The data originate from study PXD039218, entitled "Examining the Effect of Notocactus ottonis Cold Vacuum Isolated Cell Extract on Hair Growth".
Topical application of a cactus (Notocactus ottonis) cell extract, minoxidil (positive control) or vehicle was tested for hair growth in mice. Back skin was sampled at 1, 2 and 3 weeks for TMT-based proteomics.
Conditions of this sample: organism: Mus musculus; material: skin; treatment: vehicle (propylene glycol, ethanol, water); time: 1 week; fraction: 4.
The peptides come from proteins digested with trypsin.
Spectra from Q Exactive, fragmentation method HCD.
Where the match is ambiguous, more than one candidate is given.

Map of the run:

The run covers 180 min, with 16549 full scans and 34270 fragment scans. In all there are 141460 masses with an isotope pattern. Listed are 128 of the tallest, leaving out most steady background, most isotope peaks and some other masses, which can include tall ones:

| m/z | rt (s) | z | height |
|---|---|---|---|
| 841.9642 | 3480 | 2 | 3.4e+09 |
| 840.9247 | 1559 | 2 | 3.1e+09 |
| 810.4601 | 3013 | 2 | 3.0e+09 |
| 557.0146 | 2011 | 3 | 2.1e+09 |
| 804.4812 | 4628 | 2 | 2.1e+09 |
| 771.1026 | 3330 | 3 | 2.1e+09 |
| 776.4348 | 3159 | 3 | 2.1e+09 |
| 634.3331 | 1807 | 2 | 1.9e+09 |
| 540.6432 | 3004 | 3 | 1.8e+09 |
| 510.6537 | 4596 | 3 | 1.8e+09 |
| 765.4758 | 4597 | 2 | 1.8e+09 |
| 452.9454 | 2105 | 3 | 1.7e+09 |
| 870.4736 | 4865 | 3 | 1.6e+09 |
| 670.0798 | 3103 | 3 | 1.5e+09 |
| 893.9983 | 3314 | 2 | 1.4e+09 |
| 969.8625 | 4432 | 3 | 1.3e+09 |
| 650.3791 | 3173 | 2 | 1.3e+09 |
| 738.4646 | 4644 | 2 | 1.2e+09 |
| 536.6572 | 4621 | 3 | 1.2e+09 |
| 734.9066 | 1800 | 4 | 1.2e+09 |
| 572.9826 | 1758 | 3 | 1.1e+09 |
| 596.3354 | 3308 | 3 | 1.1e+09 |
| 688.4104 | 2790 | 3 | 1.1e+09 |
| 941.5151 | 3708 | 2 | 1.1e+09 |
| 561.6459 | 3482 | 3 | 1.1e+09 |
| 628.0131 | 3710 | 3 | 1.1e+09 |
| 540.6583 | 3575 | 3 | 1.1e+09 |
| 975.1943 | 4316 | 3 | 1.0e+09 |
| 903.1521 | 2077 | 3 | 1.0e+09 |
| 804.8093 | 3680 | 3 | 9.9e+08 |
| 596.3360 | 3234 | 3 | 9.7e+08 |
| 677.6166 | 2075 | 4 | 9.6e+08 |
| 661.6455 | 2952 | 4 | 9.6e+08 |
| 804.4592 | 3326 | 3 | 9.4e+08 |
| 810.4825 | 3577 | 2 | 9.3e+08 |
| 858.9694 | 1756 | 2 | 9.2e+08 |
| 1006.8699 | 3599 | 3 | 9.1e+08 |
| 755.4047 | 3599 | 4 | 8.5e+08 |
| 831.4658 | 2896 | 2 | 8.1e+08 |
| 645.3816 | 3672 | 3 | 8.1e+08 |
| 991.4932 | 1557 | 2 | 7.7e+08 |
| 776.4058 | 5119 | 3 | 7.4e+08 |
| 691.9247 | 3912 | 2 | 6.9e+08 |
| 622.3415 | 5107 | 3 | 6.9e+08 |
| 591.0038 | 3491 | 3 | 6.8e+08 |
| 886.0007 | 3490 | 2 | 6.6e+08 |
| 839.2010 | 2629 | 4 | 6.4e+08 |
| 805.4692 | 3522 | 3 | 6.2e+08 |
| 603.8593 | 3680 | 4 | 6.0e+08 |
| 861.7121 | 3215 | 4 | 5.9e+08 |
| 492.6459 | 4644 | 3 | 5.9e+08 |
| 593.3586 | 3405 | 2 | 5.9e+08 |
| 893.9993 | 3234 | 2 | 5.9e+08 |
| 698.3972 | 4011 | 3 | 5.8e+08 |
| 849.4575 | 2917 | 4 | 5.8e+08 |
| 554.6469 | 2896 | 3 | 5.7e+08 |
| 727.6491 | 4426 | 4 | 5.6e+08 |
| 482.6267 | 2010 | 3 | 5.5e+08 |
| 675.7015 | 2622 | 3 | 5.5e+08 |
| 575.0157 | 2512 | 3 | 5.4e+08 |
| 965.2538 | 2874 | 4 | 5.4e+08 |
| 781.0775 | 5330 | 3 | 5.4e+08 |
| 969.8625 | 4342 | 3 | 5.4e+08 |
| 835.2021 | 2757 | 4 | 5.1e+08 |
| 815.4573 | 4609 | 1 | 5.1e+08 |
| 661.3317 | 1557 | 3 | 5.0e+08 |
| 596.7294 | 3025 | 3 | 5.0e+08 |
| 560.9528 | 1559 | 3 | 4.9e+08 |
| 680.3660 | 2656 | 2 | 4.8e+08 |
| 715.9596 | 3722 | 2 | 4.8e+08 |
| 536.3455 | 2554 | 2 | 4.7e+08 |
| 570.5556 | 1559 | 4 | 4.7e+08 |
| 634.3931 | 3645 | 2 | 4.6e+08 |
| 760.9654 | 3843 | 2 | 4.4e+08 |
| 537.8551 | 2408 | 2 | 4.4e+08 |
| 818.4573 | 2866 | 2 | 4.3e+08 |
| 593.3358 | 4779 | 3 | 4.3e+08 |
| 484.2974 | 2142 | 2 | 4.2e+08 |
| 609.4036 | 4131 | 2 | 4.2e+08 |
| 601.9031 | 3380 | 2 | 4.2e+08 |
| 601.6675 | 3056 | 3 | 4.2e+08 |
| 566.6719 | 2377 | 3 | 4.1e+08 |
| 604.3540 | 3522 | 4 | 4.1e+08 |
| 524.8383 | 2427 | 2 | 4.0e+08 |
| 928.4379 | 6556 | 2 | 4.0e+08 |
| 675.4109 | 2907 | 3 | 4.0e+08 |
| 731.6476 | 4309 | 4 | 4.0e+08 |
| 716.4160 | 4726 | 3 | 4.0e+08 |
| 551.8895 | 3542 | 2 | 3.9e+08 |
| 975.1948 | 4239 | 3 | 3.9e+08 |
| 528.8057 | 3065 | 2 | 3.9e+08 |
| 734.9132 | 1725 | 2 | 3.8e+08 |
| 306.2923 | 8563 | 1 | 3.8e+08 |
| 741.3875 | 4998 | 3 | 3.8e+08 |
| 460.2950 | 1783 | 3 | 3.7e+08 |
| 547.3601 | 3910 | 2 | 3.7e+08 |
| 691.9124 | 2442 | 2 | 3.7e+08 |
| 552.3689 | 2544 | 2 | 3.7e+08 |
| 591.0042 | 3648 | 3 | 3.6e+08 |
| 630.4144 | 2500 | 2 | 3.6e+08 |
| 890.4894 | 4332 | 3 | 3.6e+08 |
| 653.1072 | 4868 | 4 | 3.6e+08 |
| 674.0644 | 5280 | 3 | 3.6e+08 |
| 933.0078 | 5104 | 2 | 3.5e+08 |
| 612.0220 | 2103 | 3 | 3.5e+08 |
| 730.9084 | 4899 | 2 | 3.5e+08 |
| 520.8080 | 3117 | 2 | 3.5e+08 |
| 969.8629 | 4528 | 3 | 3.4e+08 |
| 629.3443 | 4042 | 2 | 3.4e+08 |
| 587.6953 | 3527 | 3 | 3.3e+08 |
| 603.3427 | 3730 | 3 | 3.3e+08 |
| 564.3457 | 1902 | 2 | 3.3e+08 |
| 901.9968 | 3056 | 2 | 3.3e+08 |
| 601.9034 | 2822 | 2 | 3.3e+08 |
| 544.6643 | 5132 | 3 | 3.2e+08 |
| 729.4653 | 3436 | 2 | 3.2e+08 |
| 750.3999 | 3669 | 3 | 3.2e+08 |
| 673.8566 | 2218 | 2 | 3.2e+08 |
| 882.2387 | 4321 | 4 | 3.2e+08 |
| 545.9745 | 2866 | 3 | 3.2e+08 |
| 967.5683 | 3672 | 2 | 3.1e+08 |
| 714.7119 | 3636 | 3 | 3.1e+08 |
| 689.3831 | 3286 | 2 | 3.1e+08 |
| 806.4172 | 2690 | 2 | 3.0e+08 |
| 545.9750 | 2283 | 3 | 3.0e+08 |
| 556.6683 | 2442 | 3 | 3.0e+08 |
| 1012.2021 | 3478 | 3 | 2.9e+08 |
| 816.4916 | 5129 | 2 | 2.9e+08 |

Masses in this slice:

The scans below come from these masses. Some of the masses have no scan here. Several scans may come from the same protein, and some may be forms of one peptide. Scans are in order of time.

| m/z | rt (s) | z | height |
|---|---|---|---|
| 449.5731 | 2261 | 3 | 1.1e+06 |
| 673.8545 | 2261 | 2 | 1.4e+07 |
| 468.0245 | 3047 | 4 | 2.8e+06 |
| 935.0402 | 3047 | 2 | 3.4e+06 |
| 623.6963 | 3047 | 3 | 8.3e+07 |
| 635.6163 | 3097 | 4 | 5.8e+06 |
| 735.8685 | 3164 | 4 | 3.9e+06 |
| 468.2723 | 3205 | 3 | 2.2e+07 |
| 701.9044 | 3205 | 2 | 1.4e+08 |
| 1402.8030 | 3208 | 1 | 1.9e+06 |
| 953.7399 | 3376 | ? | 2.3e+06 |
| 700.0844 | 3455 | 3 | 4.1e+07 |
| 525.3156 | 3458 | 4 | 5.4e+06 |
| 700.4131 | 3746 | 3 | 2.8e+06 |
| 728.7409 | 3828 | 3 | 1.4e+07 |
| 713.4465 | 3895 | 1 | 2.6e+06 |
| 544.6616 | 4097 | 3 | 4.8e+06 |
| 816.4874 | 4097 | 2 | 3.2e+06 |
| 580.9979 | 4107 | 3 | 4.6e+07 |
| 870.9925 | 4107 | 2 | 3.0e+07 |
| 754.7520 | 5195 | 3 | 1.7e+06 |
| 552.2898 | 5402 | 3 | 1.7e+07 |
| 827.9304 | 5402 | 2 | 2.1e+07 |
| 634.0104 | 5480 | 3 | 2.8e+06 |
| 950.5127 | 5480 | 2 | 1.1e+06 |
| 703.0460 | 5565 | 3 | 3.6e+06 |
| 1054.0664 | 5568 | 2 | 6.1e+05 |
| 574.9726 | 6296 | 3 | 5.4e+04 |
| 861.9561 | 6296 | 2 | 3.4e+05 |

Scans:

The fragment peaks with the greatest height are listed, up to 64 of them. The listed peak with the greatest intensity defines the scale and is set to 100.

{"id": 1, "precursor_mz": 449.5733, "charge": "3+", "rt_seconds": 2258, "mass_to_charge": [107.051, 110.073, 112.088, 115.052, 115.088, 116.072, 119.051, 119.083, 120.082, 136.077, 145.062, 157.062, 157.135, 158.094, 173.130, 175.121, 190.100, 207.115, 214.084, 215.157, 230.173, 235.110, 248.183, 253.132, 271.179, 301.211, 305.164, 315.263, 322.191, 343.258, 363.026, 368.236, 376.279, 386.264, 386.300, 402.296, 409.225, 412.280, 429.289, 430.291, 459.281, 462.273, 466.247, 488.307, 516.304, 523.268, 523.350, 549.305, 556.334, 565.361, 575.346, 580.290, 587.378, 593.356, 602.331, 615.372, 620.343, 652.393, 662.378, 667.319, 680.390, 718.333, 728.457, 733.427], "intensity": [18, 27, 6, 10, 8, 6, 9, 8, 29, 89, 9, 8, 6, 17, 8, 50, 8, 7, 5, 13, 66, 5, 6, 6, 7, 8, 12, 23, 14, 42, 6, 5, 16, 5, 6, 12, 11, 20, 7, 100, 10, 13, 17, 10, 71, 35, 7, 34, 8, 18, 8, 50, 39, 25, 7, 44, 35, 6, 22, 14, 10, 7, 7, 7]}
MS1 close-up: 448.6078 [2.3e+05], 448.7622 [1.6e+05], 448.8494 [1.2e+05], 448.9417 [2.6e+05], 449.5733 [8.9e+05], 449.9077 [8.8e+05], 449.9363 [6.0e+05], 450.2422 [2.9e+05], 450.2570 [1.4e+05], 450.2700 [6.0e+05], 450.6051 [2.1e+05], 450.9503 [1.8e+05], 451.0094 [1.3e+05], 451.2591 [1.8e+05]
Fragment matches: y1 175.121, y2 322.191, y3 409.225, y4 466.247, y5 523.268, y6 580.290, y7 667.319, b1 343.258, b2 430.291, b3 593.356, b4 680.390, y1-NH3 158.094, y2-NH3 305.164, y5-H2O++ 253.132, b2-H2O 412.280, b3-H2O 575.346, b4-H2O 662.378, a1 315.263, a2 402.296, a3 565.361, a4 652.393, internal GG 115.052, internal SG 145.062, internal SF-CO 207.115, internal SF 235.110, imm R-NH3 112.088, imm F 120.082, imm Y 136.077, whole tag 230.173
ID: (+229.16)-ISYSSGGGSFR
Assignment confidence: high
Likely also present: (+229.16)-ATGGVLASSSLR [z=3] - b3 459.281, y4 462.273, b4 516.304, y5 549.305, b5 615.372, y6 620.343, b6 728.457, y7 733.427

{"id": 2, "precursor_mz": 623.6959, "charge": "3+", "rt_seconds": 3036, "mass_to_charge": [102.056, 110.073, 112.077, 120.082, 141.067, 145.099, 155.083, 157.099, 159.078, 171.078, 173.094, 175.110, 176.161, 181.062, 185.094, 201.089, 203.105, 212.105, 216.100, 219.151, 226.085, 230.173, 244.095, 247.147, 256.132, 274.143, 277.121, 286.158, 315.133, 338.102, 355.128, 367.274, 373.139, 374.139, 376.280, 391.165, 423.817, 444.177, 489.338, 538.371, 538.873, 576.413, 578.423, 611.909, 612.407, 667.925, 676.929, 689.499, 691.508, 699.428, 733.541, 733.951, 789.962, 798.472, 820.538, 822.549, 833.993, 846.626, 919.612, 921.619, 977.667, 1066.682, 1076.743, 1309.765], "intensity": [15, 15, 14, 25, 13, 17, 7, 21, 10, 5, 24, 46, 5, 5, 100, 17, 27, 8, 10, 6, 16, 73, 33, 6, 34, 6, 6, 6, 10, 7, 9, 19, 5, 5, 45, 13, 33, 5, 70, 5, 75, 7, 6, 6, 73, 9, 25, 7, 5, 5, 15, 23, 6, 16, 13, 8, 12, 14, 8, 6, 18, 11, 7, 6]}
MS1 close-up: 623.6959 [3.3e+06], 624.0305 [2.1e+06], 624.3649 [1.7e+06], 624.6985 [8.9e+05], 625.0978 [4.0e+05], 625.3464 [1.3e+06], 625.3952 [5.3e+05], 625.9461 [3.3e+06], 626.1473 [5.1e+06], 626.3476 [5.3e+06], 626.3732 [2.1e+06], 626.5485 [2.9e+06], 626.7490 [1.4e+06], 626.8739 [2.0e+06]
Fragment matches: y1 376.280, y2 733.541, y2++ 367.274, y3 846.626, y3++ 423.817, y4 977.667, y4++ 489.338, y5 1076.743, y5++ 538.873, y6++ 612.407, y7++ 676.929, y8++ 733.951, y9++ 798.472, y10++ 833.993, b2 203.105, b3 274.143, y7-H2O++ 667.925, y9-NH3++ 789.962, b2-H2O 185.094, b3-H2O 256.132, a2 175.110, internal TA-CO 145.099, internal TA-H2O 155.083, internal TA 173.094, internal AE 201.089, internal EN-CO 216.100, internal FV-CO 219.151, internal EN-H2O 226.085, internal EN 244.095, internal FV 247.147, internal EF 277.121, internal AEN 315.133, internal ENE-H2O 355.128, internal ENE 373.139, internal NEF 391.165, internal AENE 444.177, imm E 102.056, imm F 120.082, whole tag 230.173
ID: TTAENEFVMLK(+229.16)K(+229.16)
Assignment confidence: high

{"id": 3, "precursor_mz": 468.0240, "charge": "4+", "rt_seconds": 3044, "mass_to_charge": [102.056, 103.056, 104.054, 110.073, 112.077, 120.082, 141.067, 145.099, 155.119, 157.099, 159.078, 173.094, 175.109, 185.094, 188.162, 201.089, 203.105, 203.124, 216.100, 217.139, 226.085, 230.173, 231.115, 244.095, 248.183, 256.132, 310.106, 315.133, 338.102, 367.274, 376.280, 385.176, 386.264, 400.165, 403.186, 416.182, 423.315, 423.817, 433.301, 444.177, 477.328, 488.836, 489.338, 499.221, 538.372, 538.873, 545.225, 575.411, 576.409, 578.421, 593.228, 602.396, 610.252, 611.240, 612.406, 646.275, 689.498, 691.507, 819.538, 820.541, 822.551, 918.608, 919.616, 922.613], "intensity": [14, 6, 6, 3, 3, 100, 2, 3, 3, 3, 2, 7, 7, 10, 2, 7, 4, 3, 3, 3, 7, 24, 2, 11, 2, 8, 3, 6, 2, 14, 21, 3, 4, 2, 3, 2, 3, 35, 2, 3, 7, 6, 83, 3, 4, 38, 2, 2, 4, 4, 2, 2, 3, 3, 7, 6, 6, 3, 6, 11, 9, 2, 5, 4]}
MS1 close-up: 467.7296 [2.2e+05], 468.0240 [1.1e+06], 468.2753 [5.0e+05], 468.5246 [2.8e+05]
The same neutral mass as scan 2, at another charge and at about the same time. The peaks in common include that scan's b2, y1, y2++, y3++, y4++, y5++ and y6++.
Fragment matches: y1 376.280, y2++ 367.274, y3++ 423.817, y4++ 489.338, y5++ 538.873, y6++ 612.406, b2 203.105, b4 403.186, b6 646.275, b2-H2O 185.094, b3-H2O 256.132, b4-H2O 385.176, b5-H2O 499.221, a2 175.109, internal TA-CO 145.099, internal TA 173.094, internal AE 201.089, internal EN-CO 216.100, internal EN-H2O 226.085, internal EN 244.095, internal AEN 315.133, internal TAEN 416.182, internal AENE 444.177, internal MLK(+229.16) 602.396, imm E 102.056, imm M 104.054, imm F 120.082, whole tag 230.173
ID: TTAENEFVMLK(+229.16)K(+229.16)
Assignment confidence: high

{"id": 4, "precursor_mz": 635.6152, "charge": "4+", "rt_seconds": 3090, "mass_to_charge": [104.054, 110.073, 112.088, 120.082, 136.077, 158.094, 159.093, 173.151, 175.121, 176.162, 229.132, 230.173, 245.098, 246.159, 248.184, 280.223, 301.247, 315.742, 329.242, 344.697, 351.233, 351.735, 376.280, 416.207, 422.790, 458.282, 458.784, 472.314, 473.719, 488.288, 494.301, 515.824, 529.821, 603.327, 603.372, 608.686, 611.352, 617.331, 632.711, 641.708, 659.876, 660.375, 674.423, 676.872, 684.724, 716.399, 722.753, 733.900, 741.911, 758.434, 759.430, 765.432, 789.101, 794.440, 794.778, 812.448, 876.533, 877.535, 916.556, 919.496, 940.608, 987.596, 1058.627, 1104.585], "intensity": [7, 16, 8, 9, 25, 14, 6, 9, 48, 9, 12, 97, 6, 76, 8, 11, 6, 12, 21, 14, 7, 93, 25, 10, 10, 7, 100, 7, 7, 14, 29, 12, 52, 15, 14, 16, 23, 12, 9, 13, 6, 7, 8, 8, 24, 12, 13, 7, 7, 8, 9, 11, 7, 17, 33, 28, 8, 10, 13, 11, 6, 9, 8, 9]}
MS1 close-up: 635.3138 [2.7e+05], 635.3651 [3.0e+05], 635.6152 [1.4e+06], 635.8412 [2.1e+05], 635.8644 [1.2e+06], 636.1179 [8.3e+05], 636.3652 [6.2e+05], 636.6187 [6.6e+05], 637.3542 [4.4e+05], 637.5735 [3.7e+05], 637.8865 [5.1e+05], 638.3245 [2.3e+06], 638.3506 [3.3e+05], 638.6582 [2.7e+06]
Fragment matches: y1 175.121, y2 246.159, y4 488.288, y5 617.331, y6 716.399, y9++ 659.876, y12++ 812.448, y14++ 919.496, b2++ 351.735, b4 916.556, b4++ 458.784, b5 987.596, b5++ 494.301, b6 1058.627, b6++ 529.821, b7++ 611.352, b8++ 676.872, b9++ 733.900, b10+++ 608.686, b11+++ 641.708, b12+++ 684.724, b14+++ 765.432, y1-NH3 158.094, y2-NH3 229.132, internal NK(+229.16) 472.314, imm M 104.054, imm R-NH3 112.088, imm Y 136.077, whole tag 230.173, y9++ isotope 660.375
ID: (+229.16)-K(+229.16)DVDAAYMNK(+229.16)VELEAR
Assignment confidence: high

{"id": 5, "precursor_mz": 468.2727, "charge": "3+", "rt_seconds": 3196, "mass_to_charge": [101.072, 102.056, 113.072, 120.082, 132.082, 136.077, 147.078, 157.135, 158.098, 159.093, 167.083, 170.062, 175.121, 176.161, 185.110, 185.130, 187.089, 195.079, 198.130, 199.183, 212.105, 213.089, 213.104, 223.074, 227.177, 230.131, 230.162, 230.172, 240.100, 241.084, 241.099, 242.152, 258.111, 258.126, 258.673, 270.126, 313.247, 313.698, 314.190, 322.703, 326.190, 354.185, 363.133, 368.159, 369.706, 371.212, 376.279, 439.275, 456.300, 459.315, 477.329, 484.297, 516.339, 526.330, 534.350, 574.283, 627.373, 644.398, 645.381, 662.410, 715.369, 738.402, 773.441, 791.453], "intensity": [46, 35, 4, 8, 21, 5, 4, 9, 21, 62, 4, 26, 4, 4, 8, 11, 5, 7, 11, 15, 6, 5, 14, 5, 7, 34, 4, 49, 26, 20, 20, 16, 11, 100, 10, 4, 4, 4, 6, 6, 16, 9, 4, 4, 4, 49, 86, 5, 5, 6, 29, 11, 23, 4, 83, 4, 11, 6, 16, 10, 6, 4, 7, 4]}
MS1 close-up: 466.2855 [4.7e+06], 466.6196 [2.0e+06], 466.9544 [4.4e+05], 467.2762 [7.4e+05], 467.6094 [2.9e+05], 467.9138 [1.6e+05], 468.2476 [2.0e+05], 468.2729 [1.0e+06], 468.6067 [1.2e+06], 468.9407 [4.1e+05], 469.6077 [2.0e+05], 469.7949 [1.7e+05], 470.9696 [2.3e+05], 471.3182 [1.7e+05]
Fragment matches: y1 376.279, y2 477.329, y3 534.350, y4 662.410, y5 791.453, b2 258.126, b3 371.212, b4 484.297, y2-H2O 459.315, y2-H2O++ 230.162, y3-H2O 516.339, y3-H2O++ 258.673, y4-H2O 644.398, y4-NH3 645.381, y4-H2O++ 322.703, y5-H2O 773.441, a2 230.131, a4 456.300, internal AL-CO 157.135, internal AL 185.130, internal LL-CO 199.183, internal LL 227.177, internal QE-H2O 240.100, internal LQ 242.152, internal QE 258.111, imm Q 101.072, imm E 102.056, imm W 159.093, whole tag 230.172
ID: WALLQEQGTK(+229.16)
Assignment confidence: high

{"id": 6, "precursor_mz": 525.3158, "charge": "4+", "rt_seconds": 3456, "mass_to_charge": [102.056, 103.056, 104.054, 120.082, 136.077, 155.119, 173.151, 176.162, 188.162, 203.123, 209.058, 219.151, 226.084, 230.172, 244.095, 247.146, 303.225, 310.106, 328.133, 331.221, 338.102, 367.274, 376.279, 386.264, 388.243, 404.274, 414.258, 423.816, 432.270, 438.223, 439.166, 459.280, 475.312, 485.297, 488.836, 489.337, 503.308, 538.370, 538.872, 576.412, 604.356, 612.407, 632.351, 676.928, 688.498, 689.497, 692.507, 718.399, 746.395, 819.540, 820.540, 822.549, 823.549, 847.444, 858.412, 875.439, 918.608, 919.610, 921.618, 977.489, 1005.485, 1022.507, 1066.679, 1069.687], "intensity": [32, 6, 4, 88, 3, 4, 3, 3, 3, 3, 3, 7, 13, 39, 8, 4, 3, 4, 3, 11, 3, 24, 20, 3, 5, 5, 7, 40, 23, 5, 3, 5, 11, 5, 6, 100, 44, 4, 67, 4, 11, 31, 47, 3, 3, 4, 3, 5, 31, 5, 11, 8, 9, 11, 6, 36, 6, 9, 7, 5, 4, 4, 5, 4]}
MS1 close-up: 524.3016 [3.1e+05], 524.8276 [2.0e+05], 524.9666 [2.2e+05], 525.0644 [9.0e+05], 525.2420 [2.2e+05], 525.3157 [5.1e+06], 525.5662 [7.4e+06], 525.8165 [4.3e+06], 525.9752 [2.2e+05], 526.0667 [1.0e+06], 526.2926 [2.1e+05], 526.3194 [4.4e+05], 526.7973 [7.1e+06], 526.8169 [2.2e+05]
Against scan 3, this peptide measures about 229.17 Da heavier. Shared peaks include that scan's y1, y2++, y3++, y4++, y5++ and y6++. Shifted by that mass: that scan's b2 to 432.270, b4 to 632.351, b6 to 875.439.
Fragment matches: y1 376.279, y2++ 367.274, y3++ 423.816, y4++ 489.337, y5++ 538.872, y6++ 612.407, y7++ 676.928, b1 331.221, b2 432.270, b3 503.308, b4 632.351, b5 746.395, b6 875.439, b7 1022.507, b2-H2O 414.258, b3-H2O 485.297, b6-NH3 858.412, b7-NH3 1005.485, a1 303.225, a2 404.274, a3 475.312, a4 604.356, a5 718.399, a6 847.444, internal FV-CO 219.151, internal EN-H2O 226.084, internal EN 244.095, internal FV 247.146, imm E 102.056, imm M 104.054, imm F 120.082, whole tag 230.172
ID: (+229.16)-TTAENEFVMLK(+229.16)K(+229.16)
Assignment confidence: high

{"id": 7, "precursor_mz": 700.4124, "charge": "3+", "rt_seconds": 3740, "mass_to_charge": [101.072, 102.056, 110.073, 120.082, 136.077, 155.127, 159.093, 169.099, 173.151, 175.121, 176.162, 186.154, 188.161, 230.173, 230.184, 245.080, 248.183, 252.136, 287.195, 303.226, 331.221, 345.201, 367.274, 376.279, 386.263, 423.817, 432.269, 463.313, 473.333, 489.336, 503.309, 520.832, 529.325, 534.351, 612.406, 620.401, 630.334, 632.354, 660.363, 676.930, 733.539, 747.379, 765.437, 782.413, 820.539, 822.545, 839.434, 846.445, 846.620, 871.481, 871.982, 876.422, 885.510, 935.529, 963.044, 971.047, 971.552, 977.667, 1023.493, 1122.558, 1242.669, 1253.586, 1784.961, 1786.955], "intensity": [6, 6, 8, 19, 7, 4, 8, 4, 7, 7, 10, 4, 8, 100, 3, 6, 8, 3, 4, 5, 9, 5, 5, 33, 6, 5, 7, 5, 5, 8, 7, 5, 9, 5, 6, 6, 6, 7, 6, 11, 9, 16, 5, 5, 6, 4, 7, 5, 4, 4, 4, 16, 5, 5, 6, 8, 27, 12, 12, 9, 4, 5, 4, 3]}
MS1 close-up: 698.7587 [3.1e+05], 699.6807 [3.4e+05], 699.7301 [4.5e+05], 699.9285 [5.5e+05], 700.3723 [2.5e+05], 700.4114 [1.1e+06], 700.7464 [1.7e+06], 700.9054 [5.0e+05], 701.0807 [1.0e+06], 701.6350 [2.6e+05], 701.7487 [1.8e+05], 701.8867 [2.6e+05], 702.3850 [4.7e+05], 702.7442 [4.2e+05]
Compared with scan 6, this peptide measures about 0.98 Da heavier. The peaks in common include scan 6's b3, b4, y1, y2++, y3++, y4++, y6++ and y7++. Shifted by that mass: that scan's b5 to 747.379, b6 to 876.422, b7 to 1023.493.
Fragment matches: y1 376.279, y2 733.539, y2++ 367.274, y3 846.620, y3++ 423.817, y4 977.667, y4++ 489.336, y6++ 612.406, y7++ 676.930, b1 331.221, b2 432.269, b3 503.309, b4 632.354, b5 747.379, b6 876.422, b7 1023.493, b8 1122.558, a1 303.226, imm E 102.056, imm F 120.082, whole tag 230.173
ID: (+229.16)-TTAEN(+0.98)EFVMLK(+229.16)K(+229.16)
Assignment confidence: high

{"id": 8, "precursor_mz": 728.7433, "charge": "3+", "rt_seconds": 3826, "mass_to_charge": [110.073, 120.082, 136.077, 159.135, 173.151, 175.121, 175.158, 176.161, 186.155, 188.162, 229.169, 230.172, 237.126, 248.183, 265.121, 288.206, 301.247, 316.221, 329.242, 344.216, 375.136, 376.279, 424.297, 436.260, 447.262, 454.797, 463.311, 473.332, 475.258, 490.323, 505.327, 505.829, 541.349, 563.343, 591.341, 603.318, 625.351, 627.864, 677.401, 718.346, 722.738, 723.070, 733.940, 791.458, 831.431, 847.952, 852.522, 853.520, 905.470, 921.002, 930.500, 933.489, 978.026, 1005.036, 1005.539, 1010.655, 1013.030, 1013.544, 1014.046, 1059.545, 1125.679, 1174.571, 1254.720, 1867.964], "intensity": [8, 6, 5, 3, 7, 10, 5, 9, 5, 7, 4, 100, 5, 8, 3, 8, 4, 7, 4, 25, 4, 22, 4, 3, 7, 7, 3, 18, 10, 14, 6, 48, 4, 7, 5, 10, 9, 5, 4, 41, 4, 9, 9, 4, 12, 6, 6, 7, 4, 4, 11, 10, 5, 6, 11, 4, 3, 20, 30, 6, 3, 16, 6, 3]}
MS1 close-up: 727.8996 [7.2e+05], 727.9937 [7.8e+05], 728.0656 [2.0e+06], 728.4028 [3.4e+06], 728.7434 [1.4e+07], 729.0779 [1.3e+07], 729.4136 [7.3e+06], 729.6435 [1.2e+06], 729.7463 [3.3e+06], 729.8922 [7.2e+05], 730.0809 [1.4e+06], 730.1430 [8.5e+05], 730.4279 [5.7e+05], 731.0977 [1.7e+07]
Fragment matches: y1 376.279, y2 490.323, y3++ 424.297, y4 1010.655, y4++ 505.829, y5 1125.679, y5++ 563.343, y6 1254.720, y6++ 627.864, y7++ 677.401, y8++ 733.940, y9++ 791.458, y11++ 921.002, b1 344.216, b2 475.258, b3 603.318, b4 718.346, b5 831.431, b6 930.500, b7 1059.545, b8 1174.571, b10++ 847.952, a1 316.221, a2 447.262, p-H2O+++ 722.738, p-NH3+++ 723.070, internal MQD 375.136, imm Y 136.077, whole tag 230.172
ID: (+229.16)-NMQDLVEDYK(+229.16)NK(+229.16)
Assignment confidence: high

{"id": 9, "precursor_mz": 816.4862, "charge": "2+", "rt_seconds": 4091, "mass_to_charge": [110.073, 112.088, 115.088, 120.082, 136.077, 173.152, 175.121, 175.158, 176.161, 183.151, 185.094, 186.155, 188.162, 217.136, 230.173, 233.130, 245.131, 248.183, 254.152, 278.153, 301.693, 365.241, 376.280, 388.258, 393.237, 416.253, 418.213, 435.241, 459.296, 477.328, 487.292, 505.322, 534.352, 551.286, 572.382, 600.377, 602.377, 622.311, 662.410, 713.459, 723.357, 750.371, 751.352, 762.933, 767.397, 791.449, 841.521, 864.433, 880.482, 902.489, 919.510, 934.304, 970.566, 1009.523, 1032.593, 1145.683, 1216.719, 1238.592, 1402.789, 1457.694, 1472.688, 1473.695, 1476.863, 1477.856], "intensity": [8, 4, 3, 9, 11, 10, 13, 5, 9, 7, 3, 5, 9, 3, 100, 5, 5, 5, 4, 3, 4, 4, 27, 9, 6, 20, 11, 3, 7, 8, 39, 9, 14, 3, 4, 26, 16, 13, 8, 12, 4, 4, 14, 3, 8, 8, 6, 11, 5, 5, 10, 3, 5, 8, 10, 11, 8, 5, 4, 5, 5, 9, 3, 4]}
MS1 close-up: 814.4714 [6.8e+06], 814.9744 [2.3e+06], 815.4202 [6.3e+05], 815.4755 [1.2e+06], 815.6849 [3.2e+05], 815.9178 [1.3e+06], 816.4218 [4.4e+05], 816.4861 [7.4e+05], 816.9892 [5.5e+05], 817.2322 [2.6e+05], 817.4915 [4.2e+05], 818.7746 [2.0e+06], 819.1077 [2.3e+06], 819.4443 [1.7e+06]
Compared with scan 5, this peptide measures about 229.16 Da heavier. Recurring here: that scan's y1, y2, y3, y4 and y5. Shifted by that mass: that scan's b2 to 487.292, b3 to 600.377, b4 to 713.459.
Fragment matches: y1 376.280, y2 477.328, y3 534.352, y4 662.410, y5 791.449, y6 919.510, y7 1032.593, y8 1145.683, y9 1216.719, b1 416.253, b2 487.292, b3 600.377, b4 713.459, b5 841.521, b6 970.566, y6-NH3 902.489, a1 388.258, a2 459.296, a3 572.382, whole tag 230.173
ID: (+229.16)-WALLQEQGTK(+229.16)
Assignment confidence: high
Likely also present: (+229.16)-YGGDEIPFSPYR [z=2] - y1 175.121, y3 435.241, b4 622.311, b5 751.352, b6 864.433

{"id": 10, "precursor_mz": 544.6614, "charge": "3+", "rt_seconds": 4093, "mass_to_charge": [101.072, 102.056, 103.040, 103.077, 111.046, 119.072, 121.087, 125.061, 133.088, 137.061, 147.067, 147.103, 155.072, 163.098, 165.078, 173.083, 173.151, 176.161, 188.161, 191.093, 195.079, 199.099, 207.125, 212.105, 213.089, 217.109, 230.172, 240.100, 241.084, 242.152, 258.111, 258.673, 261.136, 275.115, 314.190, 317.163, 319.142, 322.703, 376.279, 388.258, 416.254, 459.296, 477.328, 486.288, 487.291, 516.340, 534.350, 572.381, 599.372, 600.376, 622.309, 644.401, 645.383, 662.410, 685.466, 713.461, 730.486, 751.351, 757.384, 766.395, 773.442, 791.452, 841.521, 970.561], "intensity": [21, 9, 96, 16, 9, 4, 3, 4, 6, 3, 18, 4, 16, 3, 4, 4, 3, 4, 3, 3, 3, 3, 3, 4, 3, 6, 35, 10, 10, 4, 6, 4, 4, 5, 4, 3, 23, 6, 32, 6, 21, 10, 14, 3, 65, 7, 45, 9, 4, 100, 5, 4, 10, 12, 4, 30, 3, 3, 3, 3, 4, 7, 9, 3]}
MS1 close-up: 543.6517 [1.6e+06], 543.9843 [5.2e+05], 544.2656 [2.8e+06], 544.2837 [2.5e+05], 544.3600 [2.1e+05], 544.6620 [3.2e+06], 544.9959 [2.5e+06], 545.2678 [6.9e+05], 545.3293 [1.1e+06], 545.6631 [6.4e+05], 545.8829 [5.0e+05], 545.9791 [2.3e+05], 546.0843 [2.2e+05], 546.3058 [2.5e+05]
The same neutral mass as scan 9, at another charge and at about the same time. Recurring here: scan 9's b4, b5, b6, y1, y2, y3, y4 and y5.
Fragment matches: y1 376.279, y2 477.328, y3 534.350, y4 662.410, y5 791.452, b1 416.254, b2 487.291, b3 600.376, b4 713.461, b5 841.521, b6 970.561, y3-H2O 516.340, y3-H2O++ 258.673, y4-H2O 644.401, y4-NH3 645.383, y4-H2O++ 322.703, y5-H2O 773.442, a1 388.258, a2 459.296, a3 572.381, a4 685.466, internal QE-H2O 240.100, internal LQ 242.152, internal QE 258.111, imm Q 101.072, imm E 102.056, whole tag 230.172
ID: (+229.16)-WALLQEQGTK(+229.16)
Assignment confidence: high

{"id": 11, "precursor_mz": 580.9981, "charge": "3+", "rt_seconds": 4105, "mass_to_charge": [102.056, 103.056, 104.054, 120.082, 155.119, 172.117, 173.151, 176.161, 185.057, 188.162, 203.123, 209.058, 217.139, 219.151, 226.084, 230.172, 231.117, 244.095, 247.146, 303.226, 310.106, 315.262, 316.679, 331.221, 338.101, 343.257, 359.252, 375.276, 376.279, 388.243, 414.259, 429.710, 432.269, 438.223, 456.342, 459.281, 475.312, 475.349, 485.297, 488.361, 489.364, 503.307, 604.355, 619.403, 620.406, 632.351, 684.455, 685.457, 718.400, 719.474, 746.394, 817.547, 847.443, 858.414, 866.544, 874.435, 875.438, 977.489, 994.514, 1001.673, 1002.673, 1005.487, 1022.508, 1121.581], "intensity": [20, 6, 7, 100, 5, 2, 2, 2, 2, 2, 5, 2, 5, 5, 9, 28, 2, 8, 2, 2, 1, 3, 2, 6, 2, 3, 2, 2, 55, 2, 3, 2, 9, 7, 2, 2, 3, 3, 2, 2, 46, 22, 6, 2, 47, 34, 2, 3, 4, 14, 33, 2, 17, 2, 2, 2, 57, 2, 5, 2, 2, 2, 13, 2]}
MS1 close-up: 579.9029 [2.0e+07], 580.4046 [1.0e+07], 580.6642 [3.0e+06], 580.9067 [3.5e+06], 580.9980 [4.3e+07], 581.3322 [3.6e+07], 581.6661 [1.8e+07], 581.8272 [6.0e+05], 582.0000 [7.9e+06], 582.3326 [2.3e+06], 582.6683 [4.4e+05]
Relative to scan 6, this peptide measures about 357.26 Da lighter. Shared peaks include scan 6's b1, b2, b3, b4, b5, b6, b7 and y1.
Fragment matches: y1 376.279, y2 489.364, y3 620.406, y4 719.474, y5 866.544, b1 331.221, b2 432.269, b3 503.307, b4 632.351, b5 746.394, b6 875.438, b7 1022.508, b8 1121.581, y1-NH3 359.252, b2-H2O 414.259, b3-H2O 485.297, b6-NH3 858.414, b7-NH3 1005.487, a1 303.226, a3 475.312, a4 604.355, a5 718.400, a6 847.443, a7 994.514, internal VM-CO 203.123, internal FV-CO 219.151, internal EN-H2O 226.084, internal VM 231.117, internal EN 244.095, internal FV 247.146, imm E 102.056, imm M 104.054, imm F 120.082, whole tag 230.172
ID: (+229.16)-TTAENEFVMLK(+229.16)
Assignment confidence: high

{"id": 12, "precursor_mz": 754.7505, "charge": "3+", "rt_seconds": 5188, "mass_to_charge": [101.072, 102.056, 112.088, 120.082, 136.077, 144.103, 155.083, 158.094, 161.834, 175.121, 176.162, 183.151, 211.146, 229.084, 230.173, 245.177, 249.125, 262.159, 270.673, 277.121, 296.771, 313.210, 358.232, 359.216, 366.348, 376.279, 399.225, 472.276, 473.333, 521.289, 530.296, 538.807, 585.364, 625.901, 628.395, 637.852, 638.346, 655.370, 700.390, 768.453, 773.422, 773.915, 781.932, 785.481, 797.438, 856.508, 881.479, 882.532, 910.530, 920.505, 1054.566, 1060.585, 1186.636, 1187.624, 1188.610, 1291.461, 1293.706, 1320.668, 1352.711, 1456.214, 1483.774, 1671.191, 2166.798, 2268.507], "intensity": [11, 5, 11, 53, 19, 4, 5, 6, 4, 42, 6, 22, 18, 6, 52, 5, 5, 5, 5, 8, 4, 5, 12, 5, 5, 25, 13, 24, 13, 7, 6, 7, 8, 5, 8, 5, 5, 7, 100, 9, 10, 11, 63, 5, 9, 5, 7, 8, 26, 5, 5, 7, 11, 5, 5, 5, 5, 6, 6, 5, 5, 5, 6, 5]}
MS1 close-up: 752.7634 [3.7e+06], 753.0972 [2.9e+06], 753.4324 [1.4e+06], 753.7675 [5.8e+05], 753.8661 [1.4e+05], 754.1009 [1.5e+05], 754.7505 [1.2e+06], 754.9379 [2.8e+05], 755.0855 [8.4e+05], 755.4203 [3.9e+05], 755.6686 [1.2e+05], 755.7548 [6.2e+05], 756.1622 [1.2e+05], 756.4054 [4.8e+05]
Fragment matches: y1 175.121, y6 785.481, y8++ 538.807, y10 1352.711, y12++ 781.932, b1 358.232, b2 472.276, b3 585.364, b4 700.390, b5 797.438, b6 910.530, b8 1186.636, y1-NH3 158.094, y2-H2O 313.210, y5-NH3 655.370, y6-NH3 768.453, y8-NH3++ 530.296, y12-NH3++ 773.422, a6 882.532, internal PL-CO 183.151, internal PL 211.146, internal FE-CO 249.125, internal FE 277.121, imm Q 101.072, imm E 102.056, imm R-NH3 112.088, imm F 120.082, imm Y 136.077, whole tag 230.173
ID: (+229.16)-QNLDPLFEQYINNLRR
Assignment confidence: high

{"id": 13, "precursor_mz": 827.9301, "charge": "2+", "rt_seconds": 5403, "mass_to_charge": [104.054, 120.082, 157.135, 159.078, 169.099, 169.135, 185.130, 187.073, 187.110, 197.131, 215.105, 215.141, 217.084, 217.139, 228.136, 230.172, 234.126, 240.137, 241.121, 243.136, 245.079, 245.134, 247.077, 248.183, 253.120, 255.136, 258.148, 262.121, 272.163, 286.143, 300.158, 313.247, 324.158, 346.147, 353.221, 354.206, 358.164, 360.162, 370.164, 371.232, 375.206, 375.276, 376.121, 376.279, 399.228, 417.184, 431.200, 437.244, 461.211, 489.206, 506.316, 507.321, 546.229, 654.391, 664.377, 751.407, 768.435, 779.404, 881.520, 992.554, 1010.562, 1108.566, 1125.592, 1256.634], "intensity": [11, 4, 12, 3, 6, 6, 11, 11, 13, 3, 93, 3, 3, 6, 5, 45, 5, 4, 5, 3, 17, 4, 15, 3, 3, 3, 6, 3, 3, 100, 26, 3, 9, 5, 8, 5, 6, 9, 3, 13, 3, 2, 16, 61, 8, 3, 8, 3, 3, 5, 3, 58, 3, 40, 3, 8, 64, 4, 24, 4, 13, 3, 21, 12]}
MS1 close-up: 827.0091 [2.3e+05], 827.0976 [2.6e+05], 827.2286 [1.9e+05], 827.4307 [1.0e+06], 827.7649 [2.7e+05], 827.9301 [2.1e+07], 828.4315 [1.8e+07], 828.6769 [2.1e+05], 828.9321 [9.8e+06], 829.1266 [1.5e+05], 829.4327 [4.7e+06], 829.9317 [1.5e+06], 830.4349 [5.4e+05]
Fragment matches: y1 376.279, y2 507.321, y3 654.391, y4 768.435, y5 881.520, y6 1010.562, y7 1125.592, y8 1256.634, b2 215.105, b3 286.143, b4 399.228, y4-NH3 751.407, y6-H2O 992.554, y7-NH3 1108.566, a2 187.110, a3 258.148, a4 371.232, internal AL-CO 157.135, internal DA-CO 159.078, internal AL 185.130, internal DA 187.073, internal EI-CO 215.141, internal DE-CO 217.084, internal LM-CO 217.139, internal IN 228.136, internal NF-CO 234.126, internal EI 243.136, internal DE 245.079, internal LM 245.134, internal MD 247.077, internal NF 262.121, internal DAL 300.158, internal DEI 358.164, internal LMD 360.162, internal INF 375.206, internal MDE 376.121, internal DALM 431.200, internal LMDE 489.206, imm M 104.054, imm F 120.082, whole tag 230.172
ID: VDALMDEINFMK(+229.16)
Assignment confidence: high

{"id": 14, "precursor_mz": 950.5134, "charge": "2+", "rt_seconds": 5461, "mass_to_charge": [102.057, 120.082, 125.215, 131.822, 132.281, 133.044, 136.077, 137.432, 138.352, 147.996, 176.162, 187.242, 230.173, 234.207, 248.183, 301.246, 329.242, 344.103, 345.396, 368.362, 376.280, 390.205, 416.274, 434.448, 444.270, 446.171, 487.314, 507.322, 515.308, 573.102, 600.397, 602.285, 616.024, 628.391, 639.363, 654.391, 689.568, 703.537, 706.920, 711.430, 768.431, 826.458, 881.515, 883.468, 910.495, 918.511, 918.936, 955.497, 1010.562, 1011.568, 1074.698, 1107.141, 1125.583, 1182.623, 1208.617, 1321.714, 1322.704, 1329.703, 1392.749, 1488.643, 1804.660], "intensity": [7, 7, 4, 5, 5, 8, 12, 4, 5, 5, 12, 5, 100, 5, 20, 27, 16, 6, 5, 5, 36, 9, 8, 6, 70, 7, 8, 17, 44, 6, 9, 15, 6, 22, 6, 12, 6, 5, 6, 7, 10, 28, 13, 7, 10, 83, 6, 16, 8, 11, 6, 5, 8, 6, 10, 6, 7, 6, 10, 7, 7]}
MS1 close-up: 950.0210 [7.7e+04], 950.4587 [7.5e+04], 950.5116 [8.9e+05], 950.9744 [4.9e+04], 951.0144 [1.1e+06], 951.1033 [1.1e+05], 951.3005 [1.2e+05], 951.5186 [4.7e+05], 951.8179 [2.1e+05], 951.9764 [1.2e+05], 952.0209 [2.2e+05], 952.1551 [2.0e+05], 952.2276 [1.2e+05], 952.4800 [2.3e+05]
Against scan 13, this peptide measures about 245.17 Da heavier. The peaks in common include that scan's y1, y2, y3, y4, y5, y6 and y7.
Fragment matches: y1 376.280, y2 507.322, y3 654.391, y4 768.431, y5 881.515, y6 1010.562, y7 1125.583, b1 329.242, b2 444.270, b3 515.308, b4 628.391, y9-CH4SO 1321.714, y10-CH4SO 1392.749, b5-CH4SO 711.430, b6-CH4SO 826.458, b7-CH4SO 955.497, b10-CH4SO 1329.703, a1 301.246, a2 416.274, a3 487.314, a4 600.397, p-CH4SO++ 918.511, imm E 102.057, imm F 120.082, whole tag 230.173
ID: (+229.16)-VDALM(+15.99)DEINFMK(+229.16)
Assignment confidence: high

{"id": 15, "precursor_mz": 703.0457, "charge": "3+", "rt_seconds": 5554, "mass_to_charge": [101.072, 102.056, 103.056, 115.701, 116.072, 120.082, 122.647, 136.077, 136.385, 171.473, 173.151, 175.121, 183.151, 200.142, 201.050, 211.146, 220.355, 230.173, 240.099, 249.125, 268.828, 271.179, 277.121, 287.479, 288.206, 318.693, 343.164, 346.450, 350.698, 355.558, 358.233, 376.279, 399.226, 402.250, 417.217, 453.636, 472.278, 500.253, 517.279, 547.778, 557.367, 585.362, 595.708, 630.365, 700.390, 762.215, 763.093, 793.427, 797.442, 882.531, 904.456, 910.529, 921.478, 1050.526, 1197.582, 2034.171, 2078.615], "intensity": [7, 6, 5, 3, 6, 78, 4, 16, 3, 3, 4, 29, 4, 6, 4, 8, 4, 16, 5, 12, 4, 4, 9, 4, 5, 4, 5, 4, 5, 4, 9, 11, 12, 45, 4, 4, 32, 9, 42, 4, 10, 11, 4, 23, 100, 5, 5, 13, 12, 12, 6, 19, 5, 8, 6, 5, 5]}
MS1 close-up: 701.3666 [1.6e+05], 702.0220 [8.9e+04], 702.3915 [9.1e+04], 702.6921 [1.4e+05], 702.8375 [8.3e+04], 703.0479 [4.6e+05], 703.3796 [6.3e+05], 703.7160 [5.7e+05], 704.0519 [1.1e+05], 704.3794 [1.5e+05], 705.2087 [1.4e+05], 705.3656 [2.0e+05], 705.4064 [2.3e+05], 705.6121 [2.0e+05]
Relative to scan 12, the neutral mass is about 155.11 Da lighter. The peaks in common include scan 12's b1, b2, b3, b4, b5, b6 and y1. Moved by the same mass: that scan's y6 to 630.365 (y5 here).
Fragment matches: y1 175.121, y2 288.206, y3 402.250, y4 517.279, y5 630.365, y6 793.427, y7 921.478, y8 1050.526, b1 358.233, b2 472.278, b3 585.362, b4 700.390, b5 797.442, b6 910.529, y2-NH3 271.179, y4-NH3 500.253, y7-NH3 904.456, a3 557.367, a6 882.531, internal PL-CO 183.151, internal PL 211.146, internal FE-CO 249.125, internal FE 277.121, internal NLD 343.164, imm Q 101.072, imm E 102.056, imm F 120.082, imm Y 136.077, whole tag 230.173
ID: (+229.16)-QNLDPLFEQYIN(+0.98)NLR
Assignment confidence: high

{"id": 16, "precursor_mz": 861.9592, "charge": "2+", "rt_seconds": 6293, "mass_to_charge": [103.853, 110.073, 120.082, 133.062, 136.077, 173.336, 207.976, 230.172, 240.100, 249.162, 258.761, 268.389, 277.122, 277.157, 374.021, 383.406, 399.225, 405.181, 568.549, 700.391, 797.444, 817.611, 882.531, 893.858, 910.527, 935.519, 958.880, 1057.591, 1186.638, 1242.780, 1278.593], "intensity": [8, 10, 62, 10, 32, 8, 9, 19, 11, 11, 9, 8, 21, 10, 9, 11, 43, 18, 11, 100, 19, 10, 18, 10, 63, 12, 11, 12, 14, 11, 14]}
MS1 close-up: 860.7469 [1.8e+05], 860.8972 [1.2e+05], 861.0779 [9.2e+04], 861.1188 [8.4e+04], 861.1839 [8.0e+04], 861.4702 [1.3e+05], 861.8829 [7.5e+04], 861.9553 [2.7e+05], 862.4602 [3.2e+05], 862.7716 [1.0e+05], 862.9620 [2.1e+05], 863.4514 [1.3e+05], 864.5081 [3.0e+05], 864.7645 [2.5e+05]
Relative to scan 12, the neutral mass is about 539.33 Da lighter. Recurring here: that scan's b4, b5, b6 and b8.
Fragment matches: y1 133.062, b4 700.391, b5 797.444, b6 910.527, b7 1057.591, b8 1186.638, a6 882.531, internal YI-CO 249.162, internal FE 277.122, internal YI 277.157, internal FEQ 405.181, imm F 120.082, imm Y 136.077, whole tag 230.172
ID: (+229.16)-QNLDPLFEQYIN
Assignment confidence: high

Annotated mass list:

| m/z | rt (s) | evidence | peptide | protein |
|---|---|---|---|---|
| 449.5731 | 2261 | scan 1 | (+229.16)-ISYSSGGGSFR | Krt5 (or a close relative) |
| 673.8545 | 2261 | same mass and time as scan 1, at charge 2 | (+229.16)-ISYSSGGGSFR | Krt5 (or a close relative) |
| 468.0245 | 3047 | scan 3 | TTAENEFVMLK(+229.16)K(+229.16) | Krt5 (or a close relative) |
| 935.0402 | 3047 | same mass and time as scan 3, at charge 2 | TTAENEFVMLK(+229.16)K(+229.16) | Krt5 (or a close relative) |
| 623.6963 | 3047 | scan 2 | TTAENEFVMLK(+229.16)K(+229.16) | Krt5 (or a close relative) |
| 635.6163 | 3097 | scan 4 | (+229.16)-K(+229.16)DVDAAYMNK(+229.16)VELEAR | Krt5 (or a close relative) |
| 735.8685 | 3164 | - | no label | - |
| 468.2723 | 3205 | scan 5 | WALLQEQGTK(+229.16) | Krt5 (or a close relative) |
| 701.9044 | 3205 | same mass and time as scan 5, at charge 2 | WALLQEQGTK(+229.16) | Krt5 (or a close relative) |
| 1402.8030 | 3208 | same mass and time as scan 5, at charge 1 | WALLQEQGTK(+229.16) | Krt5 (or a close relative) |
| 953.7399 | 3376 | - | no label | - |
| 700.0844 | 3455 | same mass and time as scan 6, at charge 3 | (+229.16)-TTAENEFVMLK(+229.16)K(+229.16) | Krt5 (or a close relative) |
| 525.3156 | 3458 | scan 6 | (+229.16)-TTAENEFVMLK(+229.16)K(+229.16) | Krt5 (or a close relative) |
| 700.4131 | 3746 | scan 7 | (+229.16)-TTAEN(+0.98)EFVMLK(+229.16)K(+229.16) | Krt5 (or a close relative) |
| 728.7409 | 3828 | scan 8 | (+229.16)-NMQDLVEDYK(+229.16)NK(+229.16) | Krt5 (or a close relative) |
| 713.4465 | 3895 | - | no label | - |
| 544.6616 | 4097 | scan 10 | (+229.16)-WALLQEQGTK(+229.16) | Krt5 (or a close relative) |
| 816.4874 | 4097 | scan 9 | (+229.16)-WALLQEQGTK(+229.16) | Krt5 (or a close relative) |
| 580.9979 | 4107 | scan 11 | (+229.16)-TTAENEFVMLK(+229.16) | Krt5 (or a close relative) |
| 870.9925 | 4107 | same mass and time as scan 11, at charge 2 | (+229.16)-TTAENEFVMLK(+229.16) | Krt5 (or a close relative) |
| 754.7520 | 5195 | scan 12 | (+229.16)-QNLDPLFEQYINNLRR | Krt5 (or a close relative) |
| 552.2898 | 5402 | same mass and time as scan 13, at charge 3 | VDALMDEINFMK(+229.16) | Krt5 (or a close relative) |
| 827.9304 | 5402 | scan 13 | VDALMDEINFMK(+229.16) | Krt5 (or a close relative) |
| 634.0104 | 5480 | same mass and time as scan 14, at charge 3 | (+229.16)-VDALM(+15.99)DEINFMK(+229.16) | Krt5 (or a close relative) |
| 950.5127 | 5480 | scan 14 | (+229.16)-VDALM(+15.99)DEINFMK(+229.16) | Krt5 (or a close relative) |
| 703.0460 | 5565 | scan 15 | (+229.16)-QNLDPLFEQYIN(+0.98)NLR | Krt5 (or a close relative) |
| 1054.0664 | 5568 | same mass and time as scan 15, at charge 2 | (+229.16)-QNLDPLFEQYIN(+0.98)NLR | Krt5 (or a close relative) |
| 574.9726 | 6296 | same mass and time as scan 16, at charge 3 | (+229.16)-QNLDPLFEQYIN | Krt5 (or a close relative) |
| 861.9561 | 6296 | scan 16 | (+229.16)-QNLDPLFEQYIN | Krt5 (or a close relative) |

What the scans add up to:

- Scans 1, 2, 3, 4, 5, 6, 7, 8, 9, 10, 11, 12, 13, 14, 15 and 16: 10 peptides of Keratin, type II cytoskeletal 5 (Krt5, Q922U2, Mus musculus). These scans cover residues 71-81, 194-203, 207-222, 240-251 and 260-298 of its 580 residues. 1 of the peptides could also come from a close relative.